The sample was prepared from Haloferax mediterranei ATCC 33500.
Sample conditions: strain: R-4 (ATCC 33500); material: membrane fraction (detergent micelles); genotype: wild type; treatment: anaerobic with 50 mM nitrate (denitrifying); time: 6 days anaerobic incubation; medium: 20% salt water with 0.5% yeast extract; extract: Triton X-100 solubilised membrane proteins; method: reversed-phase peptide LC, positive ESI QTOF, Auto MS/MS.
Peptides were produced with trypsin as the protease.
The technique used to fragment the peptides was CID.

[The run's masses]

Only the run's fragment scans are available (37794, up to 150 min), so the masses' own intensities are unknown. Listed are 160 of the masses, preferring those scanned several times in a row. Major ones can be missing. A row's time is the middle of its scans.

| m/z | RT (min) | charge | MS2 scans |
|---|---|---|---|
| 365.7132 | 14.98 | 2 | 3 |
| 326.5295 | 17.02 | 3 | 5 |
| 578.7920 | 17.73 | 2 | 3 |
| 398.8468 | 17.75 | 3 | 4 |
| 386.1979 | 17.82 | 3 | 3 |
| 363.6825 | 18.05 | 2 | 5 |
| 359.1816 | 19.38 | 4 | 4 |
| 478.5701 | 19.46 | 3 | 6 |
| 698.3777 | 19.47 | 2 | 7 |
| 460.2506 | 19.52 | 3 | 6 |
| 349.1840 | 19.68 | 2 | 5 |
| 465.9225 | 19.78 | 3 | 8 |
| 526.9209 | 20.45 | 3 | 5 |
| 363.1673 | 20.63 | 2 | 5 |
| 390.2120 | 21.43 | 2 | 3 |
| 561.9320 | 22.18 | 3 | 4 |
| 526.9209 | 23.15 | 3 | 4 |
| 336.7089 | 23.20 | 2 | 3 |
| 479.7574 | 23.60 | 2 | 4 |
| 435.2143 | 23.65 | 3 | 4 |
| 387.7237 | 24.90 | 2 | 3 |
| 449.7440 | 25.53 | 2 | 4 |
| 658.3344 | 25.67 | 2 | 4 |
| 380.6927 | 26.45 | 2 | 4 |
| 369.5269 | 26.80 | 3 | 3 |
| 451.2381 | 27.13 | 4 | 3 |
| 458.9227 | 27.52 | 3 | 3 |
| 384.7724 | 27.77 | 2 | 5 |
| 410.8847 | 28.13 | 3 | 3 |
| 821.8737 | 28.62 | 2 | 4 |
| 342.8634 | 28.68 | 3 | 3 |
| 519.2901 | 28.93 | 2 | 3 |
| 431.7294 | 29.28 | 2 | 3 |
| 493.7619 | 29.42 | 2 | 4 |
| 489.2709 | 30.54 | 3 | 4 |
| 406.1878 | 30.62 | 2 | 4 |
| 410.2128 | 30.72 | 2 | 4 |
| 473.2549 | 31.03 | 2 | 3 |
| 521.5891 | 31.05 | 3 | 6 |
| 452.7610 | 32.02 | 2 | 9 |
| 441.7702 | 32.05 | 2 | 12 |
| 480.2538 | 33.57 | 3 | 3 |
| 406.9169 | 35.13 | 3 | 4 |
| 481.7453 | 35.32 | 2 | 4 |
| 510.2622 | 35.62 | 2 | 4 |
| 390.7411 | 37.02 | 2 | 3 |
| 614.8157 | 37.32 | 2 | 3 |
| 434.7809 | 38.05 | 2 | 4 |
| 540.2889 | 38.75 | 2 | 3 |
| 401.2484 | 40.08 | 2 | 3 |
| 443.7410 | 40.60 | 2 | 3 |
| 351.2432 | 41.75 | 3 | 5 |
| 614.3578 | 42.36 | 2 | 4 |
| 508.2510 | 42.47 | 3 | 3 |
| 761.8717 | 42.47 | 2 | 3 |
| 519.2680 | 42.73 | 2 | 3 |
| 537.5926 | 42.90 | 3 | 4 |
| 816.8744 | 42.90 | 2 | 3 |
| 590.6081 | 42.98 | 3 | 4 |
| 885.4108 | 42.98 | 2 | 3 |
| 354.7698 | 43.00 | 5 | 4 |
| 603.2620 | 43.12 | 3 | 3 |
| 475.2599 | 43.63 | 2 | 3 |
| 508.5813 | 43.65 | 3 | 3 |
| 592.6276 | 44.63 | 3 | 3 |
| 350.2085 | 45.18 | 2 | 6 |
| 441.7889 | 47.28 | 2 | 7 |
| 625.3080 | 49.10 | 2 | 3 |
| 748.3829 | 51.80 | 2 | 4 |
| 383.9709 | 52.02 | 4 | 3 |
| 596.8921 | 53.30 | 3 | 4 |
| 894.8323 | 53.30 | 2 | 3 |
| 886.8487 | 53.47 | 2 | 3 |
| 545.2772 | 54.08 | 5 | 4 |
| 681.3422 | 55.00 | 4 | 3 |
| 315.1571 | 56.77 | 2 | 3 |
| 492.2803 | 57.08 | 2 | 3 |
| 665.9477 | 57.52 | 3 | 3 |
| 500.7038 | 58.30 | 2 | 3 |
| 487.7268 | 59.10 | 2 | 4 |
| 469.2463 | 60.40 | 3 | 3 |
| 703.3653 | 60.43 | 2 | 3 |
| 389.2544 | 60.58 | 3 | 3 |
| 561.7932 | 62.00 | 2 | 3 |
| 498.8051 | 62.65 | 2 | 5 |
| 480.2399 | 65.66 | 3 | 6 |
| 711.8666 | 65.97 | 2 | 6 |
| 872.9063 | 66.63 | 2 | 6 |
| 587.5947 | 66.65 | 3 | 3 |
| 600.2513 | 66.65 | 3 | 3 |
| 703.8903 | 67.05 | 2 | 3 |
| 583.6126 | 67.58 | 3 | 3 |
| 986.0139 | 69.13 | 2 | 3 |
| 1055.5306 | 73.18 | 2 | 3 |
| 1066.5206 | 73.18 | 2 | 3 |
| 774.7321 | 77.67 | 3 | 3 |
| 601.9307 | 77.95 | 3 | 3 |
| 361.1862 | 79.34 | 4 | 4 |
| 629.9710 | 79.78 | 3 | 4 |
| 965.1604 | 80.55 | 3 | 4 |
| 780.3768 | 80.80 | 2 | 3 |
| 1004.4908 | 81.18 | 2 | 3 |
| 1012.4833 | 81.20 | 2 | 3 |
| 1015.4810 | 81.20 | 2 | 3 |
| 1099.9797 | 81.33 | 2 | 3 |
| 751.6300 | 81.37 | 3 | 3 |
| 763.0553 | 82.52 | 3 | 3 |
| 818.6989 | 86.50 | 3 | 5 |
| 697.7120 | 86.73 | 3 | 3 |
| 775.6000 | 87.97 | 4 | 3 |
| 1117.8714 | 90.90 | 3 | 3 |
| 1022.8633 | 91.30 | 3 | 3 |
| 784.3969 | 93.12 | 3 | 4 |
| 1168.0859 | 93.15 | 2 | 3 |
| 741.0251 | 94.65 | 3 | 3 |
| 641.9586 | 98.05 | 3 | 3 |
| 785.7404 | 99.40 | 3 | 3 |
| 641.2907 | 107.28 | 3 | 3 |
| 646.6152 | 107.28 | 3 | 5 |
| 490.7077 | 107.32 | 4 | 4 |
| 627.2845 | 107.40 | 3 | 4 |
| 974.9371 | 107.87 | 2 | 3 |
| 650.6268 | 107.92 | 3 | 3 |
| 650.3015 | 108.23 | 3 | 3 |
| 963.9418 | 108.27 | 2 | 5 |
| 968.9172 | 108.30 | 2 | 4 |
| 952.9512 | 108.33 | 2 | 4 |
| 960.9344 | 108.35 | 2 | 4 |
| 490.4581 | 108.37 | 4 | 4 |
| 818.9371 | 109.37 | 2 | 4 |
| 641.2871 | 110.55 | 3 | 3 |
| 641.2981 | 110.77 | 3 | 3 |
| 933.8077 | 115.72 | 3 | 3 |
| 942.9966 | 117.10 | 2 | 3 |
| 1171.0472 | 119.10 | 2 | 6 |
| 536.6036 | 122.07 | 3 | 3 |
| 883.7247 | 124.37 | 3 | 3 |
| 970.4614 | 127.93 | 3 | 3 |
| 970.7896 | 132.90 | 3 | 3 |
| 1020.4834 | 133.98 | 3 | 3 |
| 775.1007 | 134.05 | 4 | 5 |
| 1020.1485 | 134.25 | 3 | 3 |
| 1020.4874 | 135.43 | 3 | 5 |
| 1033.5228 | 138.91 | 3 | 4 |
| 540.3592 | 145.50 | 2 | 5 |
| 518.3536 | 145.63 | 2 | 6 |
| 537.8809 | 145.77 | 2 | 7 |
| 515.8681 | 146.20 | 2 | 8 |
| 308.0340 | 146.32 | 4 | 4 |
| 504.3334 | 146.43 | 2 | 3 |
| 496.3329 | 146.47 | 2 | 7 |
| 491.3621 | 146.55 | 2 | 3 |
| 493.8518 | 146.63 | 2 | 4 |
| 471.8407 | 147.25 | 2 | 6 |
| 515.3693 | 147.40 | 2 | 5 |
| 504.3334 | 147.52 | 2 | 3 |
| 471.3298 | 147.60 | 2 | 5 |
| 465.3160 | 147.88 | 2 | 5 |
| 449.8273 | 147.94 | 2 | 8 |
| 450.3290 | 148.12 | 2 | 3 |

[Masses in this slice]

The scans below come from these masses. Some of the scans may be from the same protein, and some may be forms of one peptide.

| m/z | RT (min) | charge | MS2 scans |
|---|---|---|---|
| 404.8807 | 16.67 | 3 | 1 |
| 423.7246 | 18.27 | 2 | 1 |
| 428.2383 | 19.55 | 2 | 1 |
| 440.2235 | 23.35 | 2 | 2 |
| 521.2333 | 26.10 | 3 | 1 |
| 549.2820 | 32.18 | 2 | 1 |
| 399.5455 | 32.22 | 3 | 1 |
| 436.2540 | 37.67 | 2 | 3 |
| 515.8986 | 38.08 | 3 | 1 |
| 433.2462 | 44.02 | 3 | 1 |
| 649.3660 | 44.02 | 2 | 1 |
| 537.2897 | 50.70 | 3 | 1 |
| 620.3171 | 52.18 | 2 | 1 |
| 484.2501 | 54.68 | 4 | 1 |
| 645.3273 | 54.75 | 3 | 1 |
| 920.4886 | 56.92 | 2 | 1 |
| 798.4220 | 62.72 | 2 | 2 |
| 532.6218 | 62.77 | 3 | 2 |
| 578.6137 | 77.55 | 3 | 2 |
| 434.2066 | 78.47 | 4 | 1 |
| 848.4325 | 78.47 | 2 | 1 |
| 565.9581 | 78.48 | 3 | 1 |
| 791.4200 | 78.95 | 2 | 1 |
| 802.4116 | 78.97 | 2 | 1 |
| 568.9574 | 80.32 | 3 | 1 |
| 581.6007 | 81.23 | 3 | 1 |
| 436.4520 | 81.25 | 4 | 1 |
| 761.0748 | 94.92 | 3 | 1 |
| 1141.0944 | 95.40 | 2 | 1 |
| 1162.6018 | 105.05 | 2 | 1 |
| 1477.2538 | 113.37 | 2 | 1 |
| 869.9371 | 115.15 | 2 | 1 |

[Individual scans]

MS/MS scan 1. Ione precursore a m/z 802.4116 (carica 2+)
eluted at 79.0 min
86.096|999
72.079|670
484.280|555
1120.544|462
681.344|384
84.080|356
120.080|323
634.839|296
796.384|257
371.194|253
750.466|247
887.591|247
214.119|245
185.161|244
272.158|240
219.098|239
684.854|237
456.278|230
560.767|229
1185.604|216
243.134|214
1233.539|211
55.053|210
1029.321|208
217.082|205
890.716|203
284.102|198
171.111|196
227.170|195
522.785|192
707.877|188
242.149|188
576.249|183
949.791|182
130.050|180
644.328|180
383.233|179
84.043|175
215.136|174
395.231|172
Interpretation: ELLGAPAETPALTVAE + a sodium ion in place of a proton (+21.982 Da) (site open) (40%)
Matched peaks:
72.079	immonium V
86.096	immonium L/I
130.050	y(1)-H2O
215.136	a(2)
219.098	y(2)
242.149	int(LGA)
243.134	b(2)
395.231	b(4)-H2O
484.280	b(5)
1120.544	y(11)
1185.604	b(12)

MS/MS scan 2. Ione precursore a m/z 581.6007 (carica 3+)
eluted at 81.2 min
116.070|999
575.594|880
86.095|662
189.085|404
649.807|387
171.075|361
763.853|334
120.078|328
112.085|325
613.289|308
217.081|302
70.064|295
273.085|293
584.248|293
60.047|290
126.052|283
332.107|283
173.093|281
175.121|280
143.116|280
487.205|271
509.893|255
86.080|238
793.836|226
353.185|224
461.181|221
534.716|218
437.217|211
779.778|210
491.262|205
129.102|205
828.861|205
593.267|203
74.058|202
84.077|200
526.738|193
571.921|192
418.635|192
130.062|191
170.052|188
Interpretation: unassigned

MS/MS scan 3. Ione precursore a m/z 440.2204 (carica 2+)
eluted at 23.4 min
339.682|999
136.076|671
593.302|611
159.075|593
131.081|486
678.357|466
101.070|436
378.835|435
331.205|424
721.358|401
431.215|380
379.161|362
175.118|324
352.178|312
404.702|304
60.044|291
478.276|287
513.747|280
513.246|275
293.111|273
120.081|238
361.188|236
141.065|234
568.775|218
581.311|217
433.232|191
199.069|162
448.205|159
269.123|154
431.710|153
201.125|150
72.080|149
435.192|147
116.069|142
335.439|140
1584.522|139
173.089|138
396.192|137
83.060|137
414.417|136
Interpretation: ASQDFGVR (99%)
Matched peaks:
60.044	immonium S
72.080	immonium V
101.070	immonium Q
120.081	immonium F
131.081	a(2)
141.065	b(2)-H2O
159.075	b(2)
175.118	y(1)
269.123	b(3)-H2O
331.205	y(3)
352.178	y(6)-H2O++
361.188	y(6)++
396.192	y(7)-NH3++
404.702	y(7)++
431.215	precursor-H2O++
431.710	precursor-NH3++
478.276	y(4)
593.302	y(5)
721.358	y(6)

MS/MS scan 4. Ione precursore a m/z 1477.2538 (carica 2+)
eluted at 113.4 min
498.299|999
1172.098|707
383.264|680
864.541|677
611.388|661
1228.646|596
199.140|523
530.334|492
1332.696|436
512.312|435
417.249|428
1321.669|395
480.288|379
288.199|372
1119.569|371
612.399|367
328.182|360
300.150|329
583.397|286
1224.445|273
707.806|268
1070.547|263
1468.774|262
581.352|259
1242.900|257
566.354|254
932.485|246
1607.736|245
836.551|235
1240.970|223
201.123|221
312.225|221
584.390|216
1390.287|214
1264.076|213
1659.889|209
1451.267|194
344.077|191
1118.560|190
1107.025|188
Interpretation: VVIADLPGVADDELDVTLDADESALELR (90%)
Matched peaks:
288.199	y(2)
312.225	b(3)
383.264	b(4)
417.249	y(3)
480.288	b(5)-H2O
498.299	b(5)
512.312	y(4)-H2O
530.334	y(4)
611.388	b(6)
864.541	b(9)
932.485	y(8)
1118.560	y(10)
1321.669	y(25)++
1332.696	y(12)
1468.774	precursor-NH3++
1659.889	y(15)

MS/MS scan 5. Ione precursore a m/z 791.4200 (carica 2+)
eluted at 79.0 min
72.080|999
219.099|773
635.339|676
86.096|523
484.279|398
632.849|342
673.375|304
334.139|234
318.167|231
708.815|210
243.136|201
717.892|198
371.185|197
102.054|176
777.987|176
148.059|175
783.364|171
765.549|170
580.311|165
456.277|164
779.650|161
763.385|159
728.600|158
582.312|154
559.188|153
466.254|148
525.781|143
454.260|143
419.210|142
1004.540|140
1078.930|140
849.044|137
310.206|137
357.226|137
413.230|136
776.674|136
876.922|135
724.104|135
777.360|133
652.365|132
Interpretation: ELLGAPAETPALTVAE (90%)
Matched peaks:
72.080	immonium V
86.096	immonium L/I
102.054	a(1)
148.059	y(1)
219.099	y(2)
243.136	b(2)
318.167	y(3)
419.210	y(4)
484.279	b(5)
652.365	b(7)
763.385	b(8)-H2O

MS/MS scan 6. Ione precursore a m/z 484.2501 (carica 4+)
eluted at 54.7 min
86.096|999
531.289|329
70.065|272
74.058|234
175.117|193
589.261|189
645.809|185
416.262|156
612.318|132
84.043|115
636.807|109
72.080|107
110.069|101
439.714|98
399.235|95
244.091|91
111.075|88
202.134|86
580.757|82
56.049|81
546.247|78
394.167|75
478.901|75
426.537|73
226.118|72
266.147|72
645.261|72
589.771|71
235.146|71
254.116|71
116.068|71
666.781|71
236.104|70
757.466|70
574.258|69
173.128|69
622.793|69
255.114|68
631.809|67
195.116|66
Interpretation: TPDRPSDHPSSLLDQLR (90%)
Matched peaks:
70.065	immonium P
84.043	immonium Q-NH3
86.096	immonium L/I
110.069	immonium H
175.117	y(1)
244.091	int(DQ)
266.147	y(4)++
399.235	y(3)-NH3
416.262	y(3)
531.289	y(4)
580.757	b(11)-NH3++
589.261	b(11)++
636.807	b(12)-H2O++
645.809	b(12)++
757.466	y(6)

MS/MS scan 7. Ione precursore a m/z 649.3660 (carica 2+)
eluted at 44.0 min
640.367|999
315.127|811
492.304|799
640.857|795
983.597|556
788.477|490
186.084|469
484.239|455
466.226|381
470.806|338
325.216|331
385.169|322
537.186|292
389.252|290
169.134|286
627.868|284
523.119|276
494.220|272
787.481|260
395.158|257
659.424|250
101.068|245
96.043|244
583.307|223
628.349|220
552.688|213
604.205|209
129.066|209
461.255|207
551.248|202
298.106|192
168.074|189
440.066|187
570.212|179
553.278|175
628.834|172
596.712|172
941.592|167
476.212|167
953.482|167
Interpretation: QGEPVGAK(carb)VTLR (40%)
Matched peaks:
129.066	int(GA)
168.074	b(2)-H2O
186.084	b(2)
298.106	b(3)-NH3
315.127	b(3)
389.252	y(3)
395.158	b(4)-NH3
492.304	y(9)++
494.220	b(5)-NH3
551.248	b(6)-NH3
640.367	precursor-H2O++
640.857	precursor-NH3++
659.424	y(5)
787.481	y(7)
983.597	y(9)

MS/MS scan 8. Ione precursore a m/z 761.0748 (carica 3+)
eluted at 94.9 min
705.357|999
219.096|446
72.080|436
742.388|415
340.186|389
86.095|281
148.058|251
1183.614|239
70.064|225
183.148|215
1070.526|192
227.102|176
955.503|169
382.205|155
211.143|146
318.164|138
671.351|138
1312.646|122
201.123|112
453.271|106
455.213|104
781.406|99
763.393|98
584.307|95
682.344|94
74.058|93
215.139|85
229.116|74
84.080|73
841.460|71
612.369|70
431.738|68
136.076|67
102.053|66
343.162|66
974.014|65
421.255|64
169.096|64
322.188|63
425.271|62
Relative to scan 5, the neutral mass is about 699.38 Da heavier. Recurring here: that scan's y(1), y(2) and y(3).
Interpretation: VDDELKELLGAPAETPALTVAE (60%)
Matched peaks:
70.064	immonium P
72.080	immonium V
84.080	immonium K-NH3
86.095	immonium L/I
148.058	y(1)
219.096	y(2)
318.164	y(3)
682.344	b(6)-H2O
974.014	b(19)-NH3++
1183.614	b(11)
Probable co-eluting peptide: LPELDNVASYVFR/2 at m/z 761.90, with b(2) 211.143, y(2) 322.188, b(3) 340.186, y(3) 421.255, b(4) 453.271, y(5) 671.351, y(6) 742.388, b(7) 781.406, y(7) 841.460, y(8) 955.503, y(9) 1070.526, y(11) 1312.646

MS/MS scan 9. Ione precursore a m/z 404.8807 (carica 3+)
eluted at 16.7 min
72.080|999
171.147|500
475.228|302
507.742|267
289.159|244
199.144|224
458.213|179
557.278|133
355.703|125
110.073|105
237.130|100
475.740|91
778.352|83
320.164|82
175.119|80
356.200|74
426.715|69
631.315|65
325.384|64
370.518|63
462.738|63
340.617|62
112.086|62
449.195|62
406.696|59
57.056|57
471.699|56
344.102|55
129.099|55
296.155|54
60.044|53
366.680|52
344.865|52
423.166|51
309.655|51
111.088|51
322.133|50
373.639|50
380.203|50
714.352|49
Interpretation: VVVHM(ox)GVGEGGR (99%)
Matched peaks:
72.080	immonium V
110.073	immonium H
112.086	immonium R-NH3
171.147	a(2)
175.119	y(1)
199.144	b(2)
289.159	y(3)
320.164	b(6)++
458.213	y(9)++
462.738	b(9)++
475.228	y(5)
475.740	y(10)-CH4SO++
507.742	y(10)++
557.278	y(11)++
631.315	y(7)
714.352	y(8)-CH4SO
778.352	y(8)

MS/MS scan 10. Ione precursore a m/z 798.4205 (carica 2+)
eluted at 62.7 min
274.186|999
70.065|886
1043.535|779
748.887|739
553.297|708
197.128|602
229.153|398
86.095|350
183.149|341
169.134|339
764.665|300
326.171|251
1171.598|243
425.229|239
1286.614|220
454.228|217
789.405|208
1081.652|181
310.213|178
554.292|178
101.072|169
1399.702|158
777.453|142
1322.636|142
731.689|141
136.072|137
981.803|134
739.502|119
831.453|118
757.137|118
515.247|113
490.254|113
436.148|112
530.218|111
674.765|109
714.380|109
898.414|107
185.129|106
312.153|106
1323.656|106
Interpretation: VPLDQPDVEITDVR (99%)
Matched peaks:
70.065	immonium P
86.095	immonium L/I
101.072	immonium Q
169.134	a(2)
197.128	b(2)
274.186	y(2)
310.213	b(3)
312.153	int(PDV)
326.171	int(PLD)
454.228	int(PLDQ)
490.254	y(4)
553.297	b(5)
714.380	y(6)-H2O
748.887	y(13)++
789.405	precursor-H2O++
831.453	y(7)
1043.535	y(9)
1171.598	y(10)
1286.614	y(11)
1322.636	b(12)
1399.702	y(12)

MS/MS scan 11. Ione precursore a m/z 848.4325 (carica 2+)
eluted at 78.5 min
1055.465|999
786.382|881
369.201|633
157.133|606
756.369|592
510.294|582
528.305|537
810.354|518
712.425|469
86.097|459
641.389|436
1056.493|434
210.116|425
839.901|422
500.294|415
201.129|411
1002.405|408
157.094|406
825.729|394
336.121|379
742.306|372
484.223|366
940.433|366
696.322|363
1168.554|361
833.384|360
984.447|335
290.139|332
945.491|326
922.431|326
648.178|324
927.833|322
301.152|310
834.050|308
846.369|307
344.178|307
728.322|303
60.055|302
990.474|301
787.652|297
Interpretation: AILETLAEIEEDGHR (99%)
Matched peaks:
86.097	immonium L/I
157.133	a(2)
369.201	y(3)
484.223	y(4)
510.294	b(5)-H2O
528.305	b(5)
641.389	b(6)
712.425	b(7)
742.306	y(6)
756.369	y(13)++
984.447	y(8)
1055.465	y(9)
1168.554	y(10)

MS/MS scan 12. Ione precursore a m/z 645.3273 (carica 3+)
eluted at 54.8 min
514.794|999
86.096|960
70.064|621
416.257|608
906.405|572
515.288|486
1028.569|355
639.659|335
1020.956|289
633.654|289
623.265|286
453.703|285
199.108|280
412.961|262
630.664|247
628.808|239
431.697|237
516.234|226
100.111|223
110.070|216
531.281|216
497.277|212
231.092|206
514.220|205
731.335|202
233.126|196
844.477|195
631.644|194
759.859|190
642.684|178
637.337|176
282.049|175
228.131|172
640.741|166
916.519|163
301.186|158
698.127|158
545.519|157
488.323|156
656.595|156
Interpretation: TPDRPSDHPSSLLDQLR (90%)
Matched peaks:
70.064	immonium P
86.096	immonium L/I
110.070	immonium H
199.108	b(2)
416.257	y(3)
453.703	b(8)++
514.794	y(9)++
531.281	y(4)
639.659	precursor-NH3+++
759.859	b(14)++
844.477	y(7)
906.405	b(8)
1028.569	y(9)

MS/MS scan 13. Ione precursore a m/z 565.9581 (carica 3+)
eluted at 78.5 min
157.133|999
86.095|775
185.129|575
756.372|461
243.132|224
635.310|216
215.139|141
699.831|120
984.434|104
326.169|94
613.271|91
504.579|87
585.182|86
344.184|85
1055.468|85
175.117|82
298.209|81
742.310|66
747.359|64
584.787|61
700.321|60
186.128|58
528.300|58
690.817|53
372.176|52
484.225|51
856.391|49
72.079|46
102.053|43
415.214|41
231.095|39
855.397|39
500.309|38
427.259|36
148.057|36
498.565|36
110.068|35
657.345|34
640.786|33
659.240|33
Same neutral mass as scan 11, in a different charge state and at about the same time. Shared peaks include that scan's b(5), y(4), y(6), y(8), y(9) and y(13)++.
Interpretation: AILETLAEIEEDGHR (99%)
Matched peaks:
86.095	immonium L/I
157.133	a(2)
175.117	y(1)
185.129	b(2)
215.139	int(TL)
231.095	int(ET)
243.132	int(LE)
298.209	b(3)
326.169	int(LET-H2O)
344.184	int(LET)
372.176	int(EIE)
427.259	b(4)
484.225	y(4)
500.309	a(5)
504.579	y(13)+++
528.300	b(5)
584.787	y(10)++
613.271	y(5)
635.310	y(11)++
690.817	y(12)-H2O++
699.831	y(12)++
742.310	y(6)
747.359	y(13)-H2O++
756.372	y(13)++
855.397	y(7)
984.434	y(8)
1055.468	y(9)

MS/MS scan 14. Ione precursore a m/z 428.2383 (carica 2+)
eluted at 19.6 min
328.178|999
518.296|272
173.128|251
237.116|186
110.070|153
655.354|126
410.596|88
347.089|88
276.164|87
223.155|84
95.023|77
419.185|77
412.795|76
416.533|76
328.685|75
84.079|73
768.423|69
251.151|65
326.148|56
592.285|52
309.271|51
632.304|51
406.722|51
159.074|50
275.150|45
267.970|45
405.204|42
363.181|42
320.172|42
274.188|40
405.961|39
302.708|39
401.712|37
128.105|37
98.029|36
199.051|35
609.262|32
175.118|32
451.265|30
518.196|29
Interpretation: SIHIETR (99%)
Matched peaks:
110.070	immonium H
173.128	a(2)
175.118	y(1)
276.164	y(2)
320.172	b(3)-H2O
328.178	y(5)++
405.204	y(3)
451.265	b(4)
518.296	y(4)
655.354	y(5)
768.423	y(6)

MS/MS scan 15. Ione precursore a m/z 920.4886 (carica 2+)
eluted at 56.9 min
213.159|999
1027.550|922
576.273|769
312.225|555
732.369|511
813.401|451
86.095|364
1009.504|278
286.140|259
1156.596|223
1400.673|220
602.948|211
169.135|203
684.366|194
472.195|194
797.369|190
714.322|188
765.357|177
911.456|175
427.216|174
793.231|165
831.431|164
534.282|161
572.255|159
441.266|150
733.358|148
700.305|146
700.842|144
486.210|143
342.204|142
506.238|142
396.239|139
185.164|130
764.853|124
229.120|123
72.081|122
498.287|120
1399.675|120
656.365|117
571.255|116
Interpretation: VLVEGGEEPVVGVAGTGDR (90%)
Matched peaks:
72.081	immonium V
86.095	immonium L/I
185.164	a(2)
213.159	b(2)
229.120	int(VE)
286.140	int(VEG)
312.225	b(3)
342.204	int(LVE)
441.266	b(4)
498.287	b(5)
576.273	y(6)
684.366	b(7)
732.369	y(8)
764.853	y(16)++
765.357	y(16)++ isotope
813.401	b(8)
831.431	y(9)
911.456	precursor-H2O++
1009.504	b(10)
1027.550	y(11)
1156.596	y(12)
1399.675	y(15)

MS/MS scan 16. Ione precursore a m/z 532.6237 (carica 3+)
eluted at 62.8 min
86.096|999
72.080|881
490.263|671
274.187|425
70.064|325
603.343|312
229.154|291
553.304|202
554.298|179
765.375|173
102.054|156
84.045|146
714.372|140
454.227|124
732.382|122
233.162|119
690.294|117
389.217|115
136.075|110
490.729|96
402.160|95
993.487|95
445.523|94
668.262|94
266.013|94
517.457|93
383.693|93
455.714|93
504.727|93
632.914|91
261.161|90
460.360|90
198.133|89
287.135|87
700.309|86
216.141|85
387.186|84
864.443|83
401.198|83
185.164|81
Same neutral mass as scan 10, in a different charge state and at about the same time. Shared peaks include that scan's b(5), y(2) and y(4).
Interpretation: VPLDQPDVEITDVR (90%)
Matched peaks:
70.064	immonium P
72.080	immonium V
84.045	immonium E-H2O
86.096	immonium L/I
102.054	immonium E
274.187	y(2)
389.217	y(3)
454.227	int(PLDQ)
490.263	y(4)
553.304	b(5)
603.343	y(5)
714.372	y(6)-H2O
732.382	y(6)
765.375	b(7)
864.443	b(8)
993.487	b(9)

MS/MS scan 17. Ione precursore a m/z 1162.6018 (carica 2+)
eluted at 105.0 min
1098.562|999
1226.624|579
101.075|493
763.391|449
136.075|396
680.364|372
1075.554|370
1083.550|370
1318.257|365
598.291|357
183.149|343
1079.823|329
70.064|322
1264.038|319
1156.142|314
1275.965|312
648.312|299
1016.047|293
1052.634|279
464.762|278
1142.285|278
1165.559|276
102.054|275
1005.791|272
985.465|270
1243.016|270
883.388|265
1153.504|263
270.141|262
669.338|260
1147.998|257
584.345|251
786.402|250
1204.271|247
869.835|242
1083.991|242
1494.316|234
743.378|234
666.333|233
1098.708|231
Interpretation: no peptide assigned

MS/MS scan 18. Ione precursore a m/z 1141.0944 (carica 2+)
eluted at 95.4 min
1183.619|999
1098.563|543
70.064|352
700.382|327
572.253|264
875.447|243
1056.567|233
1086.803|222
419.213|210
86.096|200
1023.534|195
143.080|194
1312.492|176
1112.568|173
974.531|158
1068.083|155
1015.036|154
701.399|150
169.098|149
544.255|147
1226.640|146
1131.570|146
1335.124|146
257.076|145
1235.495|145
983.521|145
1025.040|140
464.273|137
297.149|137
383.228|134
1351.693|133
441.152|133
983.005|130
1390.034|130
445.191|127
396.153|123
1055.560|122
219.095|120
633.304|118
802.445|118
Compared with scan 5, this peptide measures about 699.35 Da heavier. Recurring here: that scan's y(2) and y(4). Moved by the same mass: scan 5's b(5) to 1183.619 (b(11) here), b(7) to 1351.693 (b(13) here).
Interpretation: VDDELKELLGAPAETPALTVAE (90%)
Matched peaks:
70.064	immonium P
86.096	immonium L/I
169.098	int(AP)
219.095	y(2)
383.228	int(TPAL)
419.213	y(4)
544.255	a(5)
572.253	b(5)
700.382	y(7)
875.447	b(17)++
1023.534	b(20)-NH3++
1025.040	y(20)-H2O++
1055.560	b(9)
1098.563	y(11)
1112.568	b(10)
1183.619	b(11)
1226.640	y(13)
1351.693	b(13)

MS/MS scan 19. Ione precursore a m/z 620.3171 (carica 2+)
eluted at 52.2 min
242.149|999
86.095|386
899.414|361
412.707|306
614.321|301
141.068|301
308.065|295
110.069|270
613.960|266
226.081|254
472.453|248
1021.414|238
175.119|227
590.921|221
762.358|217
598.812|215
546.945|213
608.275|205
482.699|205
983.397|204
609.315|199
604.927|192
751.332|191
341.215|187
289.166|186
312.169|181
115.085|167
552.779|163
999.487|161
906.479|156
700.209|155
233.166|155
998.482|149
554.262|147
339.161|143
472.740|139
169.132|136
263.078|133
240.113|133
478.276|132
Interpretation: (carb)-VVVHMGVGEGGR (85%)
Matched peaks:
110.069	immonium H
115.085	a(1)
175.119	y(1)
242.149	b(2)
289.166	y(3)
341.215	b(3)
478.276	b(4)
609.315	b(5)
762.358	y(8)
899.414	y(9)
998.482	y(10)
999.487	y(10) isotope

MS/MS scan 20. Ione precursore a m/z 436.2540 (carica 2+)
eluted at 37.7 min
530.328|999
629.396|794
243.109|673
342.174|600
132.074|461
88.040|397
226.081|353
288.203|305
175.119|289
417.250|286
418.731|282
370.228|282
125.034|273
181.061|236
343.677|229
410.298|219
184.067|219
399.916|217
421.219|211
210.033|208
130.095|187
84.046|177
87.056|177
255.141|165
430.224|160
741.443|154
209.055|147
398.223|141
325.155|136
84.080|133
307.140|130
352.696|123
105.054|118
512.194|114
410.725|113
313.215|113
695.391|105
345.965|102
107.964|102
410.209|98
Interpretation: NQVLEIR (99%)
Matched peaks:
87.056	a(1)
175.119	y(1)
226.081	b(2)-NH3
243.109	b(2)
288.203	y(2)
342.174	b(3)
370.228	y(6)-H2O++
417.250	y(3)
530.328	y(4)
629.396	y(5)

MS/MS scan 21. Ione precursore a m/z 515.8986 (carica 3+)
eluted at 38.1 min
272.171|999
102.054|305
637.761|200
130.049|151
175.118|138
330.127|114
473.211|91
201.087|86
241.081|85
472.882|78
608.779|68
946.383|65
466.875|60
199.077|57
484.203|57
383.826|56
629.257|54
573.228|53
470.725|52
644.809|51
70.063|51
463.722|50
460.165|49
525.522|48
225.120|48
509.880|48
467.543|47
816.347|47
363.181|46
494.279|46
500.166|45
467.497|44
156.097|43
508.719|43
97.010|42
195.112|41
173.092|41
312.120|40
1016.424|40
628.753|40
Interpretation: (ac)-SEAEFHEMRDPR (90%)
Matched peaks:
70.063	immonium P
102.054	a(1)
130.049	b(1)
173.092	int(EA-CO)
175.118	y(1)
201.087	int(EA)
241.081	b(2)-H2O
272.171	y(2)
312.120	b(3)-H2O
330.127	b(3)
470.725	y(7)++
472.882	y(11)+++
608.779	y(9)++
628.753	b(10)-H2O++
629.257	b(10)-NH3++
637.761	b(10)++

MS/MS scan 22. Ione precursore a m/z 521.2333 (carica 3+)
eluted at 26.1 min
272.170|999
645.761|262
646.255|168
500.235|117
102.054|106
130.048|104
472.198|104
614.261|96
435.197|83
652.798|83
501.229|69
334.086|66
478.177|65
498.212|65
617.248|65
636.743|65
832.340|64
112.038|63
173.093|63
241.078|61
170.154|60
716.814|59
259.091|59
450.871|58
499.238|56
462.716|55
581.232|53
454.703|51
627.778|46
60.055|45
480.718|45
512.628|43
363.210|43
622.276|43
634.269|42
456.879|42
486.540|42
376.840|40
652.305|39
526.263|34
Relative to scan 21, this peptide measures about 16.00 Da heavier. Shared peaks include that scan's b(1) and y(2). Shifted by that mass, divided by the ion's charge: scan 21's b(10)++ to 645.761.
Interpretation: (ac)-SEAEFHEM(ox)RDPR (80%)
Matched peaks:
102.054	a(1)
130.048	b(1)
241.078	b(2)-H2O
259.091	b(2)
272.170	y(2)
435.197	y(10)+++
636.743	b(10)-H2O++
645.761	b(10)++
652.305	y(10)++
716.814	y(11)++

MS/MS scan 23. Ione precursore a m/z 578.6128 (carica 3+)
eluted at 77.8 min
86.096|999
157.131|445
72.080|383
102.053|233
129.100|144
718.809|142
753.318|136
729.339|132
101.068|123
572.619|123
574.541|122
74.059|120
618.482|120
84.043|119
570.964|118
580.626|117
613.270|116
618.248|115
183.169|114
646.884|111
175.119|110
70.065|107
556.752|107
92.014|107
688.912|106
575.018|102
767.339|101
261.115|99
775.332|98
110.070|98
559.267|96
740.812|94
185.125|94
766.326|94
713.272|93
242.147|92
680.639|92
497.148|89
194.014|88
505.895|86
Interpretation: no confident match

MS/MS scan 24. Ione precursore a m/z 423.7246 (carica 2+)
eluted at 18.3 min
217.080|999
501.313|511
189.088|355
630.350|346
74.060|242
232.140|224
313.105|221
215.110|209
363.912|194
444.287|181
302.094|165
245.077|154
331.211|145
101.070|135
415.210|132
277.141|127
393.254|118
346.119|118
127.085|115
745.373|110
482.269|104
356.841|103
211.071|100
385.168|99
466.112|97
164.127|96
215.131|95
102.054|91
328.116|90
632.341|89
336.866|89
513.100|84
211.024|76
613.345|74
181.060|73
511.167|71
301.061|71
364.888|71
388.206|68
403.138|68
Interpretation: TDEGIVGR (90%)
Matched peaks:
74.060	a(1)
102.054	immonium E
189.088	a(2)
215.110	y(2)-NH3
217.080	b(2)
232.140	y(2)
302.094	int(DEG)
328.116	b(3)-H2O
331.211	y(3)
346.119	b(3)
403.138	b(4)
415.210	precursor-NH3++
444.287	y(4)
501.313	y(5)
630.350	y(6)
745.373	y(7)

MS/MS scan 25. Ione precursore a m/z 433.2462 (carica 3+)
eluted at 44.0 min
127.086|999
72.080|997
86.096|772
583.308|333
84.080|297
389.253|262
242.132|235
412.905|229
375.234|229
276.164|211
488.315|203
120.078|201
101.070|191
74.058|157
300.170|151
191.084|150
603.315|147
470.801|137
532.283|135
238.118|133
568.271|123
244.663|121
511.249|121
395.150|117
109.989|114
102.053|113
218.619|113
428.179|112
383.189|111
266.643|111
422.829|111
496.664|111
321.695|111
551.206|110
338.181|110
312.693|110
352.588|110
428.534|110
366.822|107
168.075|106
Interpretation: unidentified

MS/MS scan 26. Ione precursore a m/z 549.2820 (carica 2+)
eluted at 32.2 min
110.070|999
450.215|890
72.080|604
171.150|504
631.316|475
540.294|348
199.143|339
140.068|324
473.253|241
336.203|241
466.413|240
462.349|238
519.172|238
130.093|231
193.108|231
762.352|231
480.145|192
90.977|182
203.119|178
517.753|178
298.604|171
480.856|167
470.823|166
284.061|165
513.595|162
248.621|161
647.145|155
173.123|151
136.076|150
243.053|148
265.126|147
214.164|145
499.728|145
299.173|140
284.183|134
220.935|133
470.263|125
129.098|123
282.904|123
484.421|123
Interpretation: VVHMGVGEGGR (40%)
Matched peaks:
72.080	immonium V
110.070	immonium H
171.150	a(2)
199.143	b(2)
336.203	b(3)
450.215	y(9)++
631.316	y(7)
762.352	y(8)

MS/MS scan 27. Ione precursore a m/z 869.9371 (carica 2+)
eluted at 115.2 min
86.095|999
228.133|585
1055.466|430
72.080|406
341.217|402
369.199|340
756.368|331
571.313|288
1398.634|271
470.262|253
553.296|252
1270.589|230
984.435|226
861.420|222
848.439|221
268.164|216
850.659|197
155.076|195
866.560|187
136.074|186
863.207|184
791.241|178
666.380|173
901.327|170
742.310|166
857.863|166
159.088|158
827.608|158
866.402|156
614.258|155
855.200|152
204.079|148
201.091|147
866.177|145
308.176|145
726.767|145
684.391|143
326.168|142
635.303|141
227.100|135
Compared with scan 13, the neutral mass is about 43.01 Da heavier. Shared peaks include that scan's y(6), y(8), y(9), y(11)++ and y(13)++. Shifted by that mass: scan 13's b(2) to 228.133, b(3) to 341.217, b(4) to 470.262, b(5) to 571.313.
Interpretation: (carb)-AILETLAEIEEDGHR (90%)
Matched peaks:
86.095	immonium L/I
228.133	b(2)
341.217	b(3)
369.199	y(3)
470.262	b(4)
553.296	b(5)-H2O
571.313	b(5)
635.303	y(11)++
666.380	b(6)-H2O
684.391	b(6)
742.310	y(6)
756.368	y(13)++
861.420	precursor-NH3++
984.435	y(8)
1055.466	y(9)
1398.634	y(12)

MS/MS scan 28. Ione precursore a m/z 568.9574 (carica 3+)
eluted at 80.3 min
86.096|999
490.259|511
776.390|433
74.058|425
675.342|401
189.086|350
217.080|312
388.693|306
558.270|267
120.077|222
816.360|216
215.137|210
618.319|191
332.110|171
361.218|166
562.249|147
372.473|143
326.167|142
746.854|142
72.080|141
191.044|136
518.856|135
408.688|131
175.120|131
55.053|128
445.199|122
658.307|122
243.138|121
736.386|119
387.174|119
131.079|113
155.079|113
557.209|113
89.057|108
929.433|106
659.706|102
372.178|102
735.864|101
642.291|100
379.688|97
Interpretation: SEDILEEITGQESVR (90%)
Matched peaks:
72.080	immonium V
86.096	immonium L/I
175.120	y(1)
189.086	a(2)
215.137	int(IT)
217.080	b(2)
332.110	b(3)
361.218	y(3)
372.178	int(LEE)
379.688	y(7)-H2O++
388.693	y(7)++
445.199	b(4)
490.259	y(4)
558.270	b(5)
618.319	y(5)
658.307	y(6)-NH3
675.342	y(6)
735.864	y(13)-H2O++
776.390	y(7)
816.360	b(7)
929.433	b(8)

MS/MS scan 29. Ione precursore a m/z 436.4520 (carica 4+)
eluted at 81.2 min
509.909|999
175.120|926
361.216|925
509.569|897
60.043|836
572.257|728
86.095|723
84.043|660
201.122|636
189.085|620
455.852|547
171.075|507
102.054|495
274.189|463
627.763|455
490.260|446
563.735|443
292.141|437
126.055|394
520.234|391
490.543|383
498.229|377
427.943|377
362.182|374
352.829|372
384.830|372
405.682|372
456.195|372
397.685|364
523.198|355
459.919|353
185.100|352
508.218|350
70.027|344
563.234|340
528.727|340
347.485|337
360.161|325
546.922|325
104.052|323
Interpretation: SEDILEEITGQESVR with a calcium ion in place of two protons (+37.947 Da); the site is not settled (40%)
Matched peaks:
60.043	a(1)
86.095	immonium L/I
102.054	immonium E
175.120	y(1)
189.085	a(2)
274.189	y(2)
361.216	y(3)
490.260	y(4)
528.727	y(9)++

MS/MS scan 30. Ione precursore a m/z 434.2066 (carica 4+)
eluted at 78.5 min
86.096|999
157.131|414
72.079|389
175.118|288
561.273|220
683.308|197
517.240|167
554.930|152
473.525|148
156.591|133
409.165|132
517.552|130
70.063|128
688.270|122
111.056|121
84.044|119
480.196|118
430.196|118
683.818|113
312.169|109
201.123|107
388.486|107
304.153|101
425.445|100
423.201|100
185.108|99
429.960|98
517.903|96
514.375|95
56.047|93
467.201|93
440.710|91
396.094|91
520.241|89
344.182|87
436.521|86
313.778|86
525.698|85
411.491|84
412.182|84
Interpretation: no peptide assigned

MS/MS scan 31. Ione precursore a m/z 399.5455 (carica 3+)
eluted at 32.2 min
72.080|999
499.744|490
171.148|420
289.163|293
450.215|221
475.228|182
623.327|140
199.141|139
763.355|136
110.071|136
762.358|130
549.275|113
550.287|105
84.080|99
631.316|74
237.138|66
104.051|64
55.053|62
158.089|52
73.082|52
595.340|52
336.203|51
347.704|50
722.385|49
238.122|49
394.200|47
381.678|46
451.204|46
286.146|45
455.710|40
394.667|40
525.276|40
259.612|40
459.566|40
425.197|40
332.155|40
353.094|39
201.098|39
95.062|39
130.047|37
Against scan 9, the neutral mass is about 16.01 Da lighter. Shared peaks include that scan's b(2), y(3), y(5) and y(7). Shifted by that mass, divided by the ion's charge: scan 9's y(8) to 762.358, y(9)++ to 450.215, y(10)++ to 499.744, y(11)++ to 549.275.
Interpretation: VVVHMGVGEGGR (99%)
Matched peaks:
72.080	immonium V
73.082	immonium V isotope
104.051	immonium M
110.071	immonium H
158.089	y(1)-NH3
171.148	a(2)
199.141	b(2)
289.163	y(3)
336.203	int(VVH)
381.678	y(8)++
425.197	int(VHMG)
450.215	y(9)++
475.228	y(5)
499.744	y(10)++
549.275	y(11)++
595.340	a(6)
623.327	b(6)
631.316	y(7)
762.358	y(8)

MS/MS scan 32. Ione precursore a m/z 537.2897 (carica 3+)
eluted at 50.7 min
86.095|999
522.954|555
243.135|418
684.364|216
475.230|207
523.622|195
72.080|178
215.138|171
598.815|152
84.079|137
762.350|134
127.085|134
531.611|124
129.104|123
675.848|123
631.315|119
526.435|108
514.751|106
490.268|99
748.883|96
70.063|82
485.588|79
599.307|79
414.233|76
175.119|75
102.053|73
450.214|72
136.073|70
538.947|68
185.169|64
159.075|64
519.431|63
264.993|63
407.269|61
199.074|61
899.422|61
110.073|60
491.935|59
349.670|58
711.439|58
Compared with scan 19, the neutral mass is about 370.23 Da heavier. Recurring here: scan 19's y(1), y(8) and y(9). Shifted by that mass: that scan's b(3) to 711.439 (b(6) here).
Interpretation: IEK(carb)VVVHMGVGEGGR (90%)
Matched peaks:
72.080	immonium V
86.095	immonium L/I
102.053	immonium E
110.073	immonium H
175.119	y(1)
215.138	a(2)
243.135	b(2)
414.233	b(3)
450.214	y(9)++
475.230	y(5)
490.268	b(8)++
531.611	precursor-NH3+++
598.815	y(12)++
631.315	y(7)
675.848	y(13)-NH3++
684.364	y(13)++
711.439	b(6)
748.883	y(14)++
762.350	y(8)
899.422	y(9)

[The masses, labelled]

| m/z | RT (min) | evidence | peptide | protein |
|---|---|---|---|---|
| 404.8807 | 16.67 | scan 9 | VVVHM(ox)GVGEGGR | rpl5 |
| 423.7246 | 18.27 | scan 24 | TDEGIVGR | gvpH |
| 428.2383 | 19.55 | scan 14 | SIHIETR | gvpH |
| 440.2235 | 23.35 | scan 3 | ASQDFGVR | rpl5 |
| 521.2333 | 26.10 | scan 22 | (ac)-SEAEFHEM(ox)RDPR (uncertain) | rpl5, if the peptide is right |
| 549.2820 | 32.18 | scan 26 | VVHMGVGEGGR (only a guess) | rpl5, if the peptide is right |
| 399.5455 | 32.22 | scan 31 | VVVHMGVGEGGR | rpl5 |
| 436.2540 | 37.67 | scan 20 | NQVLEIR | gvpH |
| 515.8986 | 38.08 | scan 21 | (ac)-SEAEFHEMRDPR | rpl5 |
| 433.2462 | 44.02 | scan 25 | unassigned | - |
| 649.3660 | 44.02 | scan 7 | QGEPVGAK(carb)VTLR (only a guess) | rpl5, if the peptide is right |
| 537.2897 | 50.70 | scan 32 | IEK(carb)VVVHMGVGEGGR | rpl5 |
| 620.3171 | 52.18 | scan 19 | (carb)-VVVHMGVGEGGR | rpl5 |
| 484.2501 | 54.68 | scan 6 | TPDRPSDHPSSLLDQLR | gvpH |
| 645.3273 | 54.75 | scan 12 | TPDRPSDHPSSLLDQLR | gvpH |
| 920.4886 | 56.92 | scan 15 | VLVEGGEEPVVGVAGTGDR | Stress response protein (I3R1M0) |
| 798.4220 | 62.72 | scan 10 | VPLDQPDVEITDVR | gvpH |
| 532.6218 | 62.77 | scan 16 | VPLDQPDVEITDVR | gvpH |
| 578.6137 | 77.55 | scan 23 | unassigned | - |
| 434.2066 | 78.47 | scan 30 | unassigned | - |
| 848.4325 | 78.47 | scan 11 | AILETLAEIEEDGHR | gvpH |
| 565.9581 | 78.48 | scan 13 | AILETLAEIEEDGHR | gvpH |
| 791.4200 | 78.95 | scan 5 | ELLGAPAETPALTVAE | dhaK |
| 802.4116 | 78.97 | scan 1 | ELLGAPAETPALTVAE, carrying a sodium ion in place of a proton (+21.982 Da) at an undetermined site (only a guess) | dhaK, if the peptide is right |
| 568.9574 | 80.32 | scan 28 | SEDILEEITGQESVR | rpl5 |
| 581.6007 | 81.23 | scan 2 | unassigned | - |
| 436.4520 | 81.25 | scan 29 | SEDILEEITGQESVR with a calcium ion in place of two protons (+37.947 Da) (unlocalised) (only a guess) | rpl5, if the peptide is right |
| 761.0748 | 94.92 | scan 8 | VDDELKELLGAPAETPALTVAE (uncertain) | dhaK, if the peptide is right |
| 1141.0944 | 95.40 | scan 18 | VDDELKELLGAPAETPALTVAE | dhaK |
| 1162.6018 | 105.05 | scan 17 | unassigned | - |
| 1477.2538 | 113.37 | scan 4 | VVIADLPGVADDELDVTLDADESALELR | gvpH |
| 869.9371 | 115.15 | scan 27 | (carb)-AILETLAEIEEDGHR | gvpH |

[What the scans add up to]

- Scans 3, 9, 19, 21, 28, 31 and 32: 5 peptides of Large ribosomal subunit protein uL5 (rpl5, P50557). These scans cover residues 2-28, 33-47 and 53-60 of its 172 residues. Scans 7, 22, 26 and 29 may belong here too.
- Scans 4, 6, 10, 11, 12, 13, 14, 16, 20, 24 and 27: 7 peptides of Gas vesicle protein H (gvpH, Q02233). These scans cover residues 45-76, 131-137, 145-194 and 197-203 of its 216 residues.
- Scans 5 and 18: 2 peptides of Dihydroxyacetone kinase (dhaK, I3R503). These scans cover residues 310-331 of its 331 residues. Scans 1 and 8 may belong here too.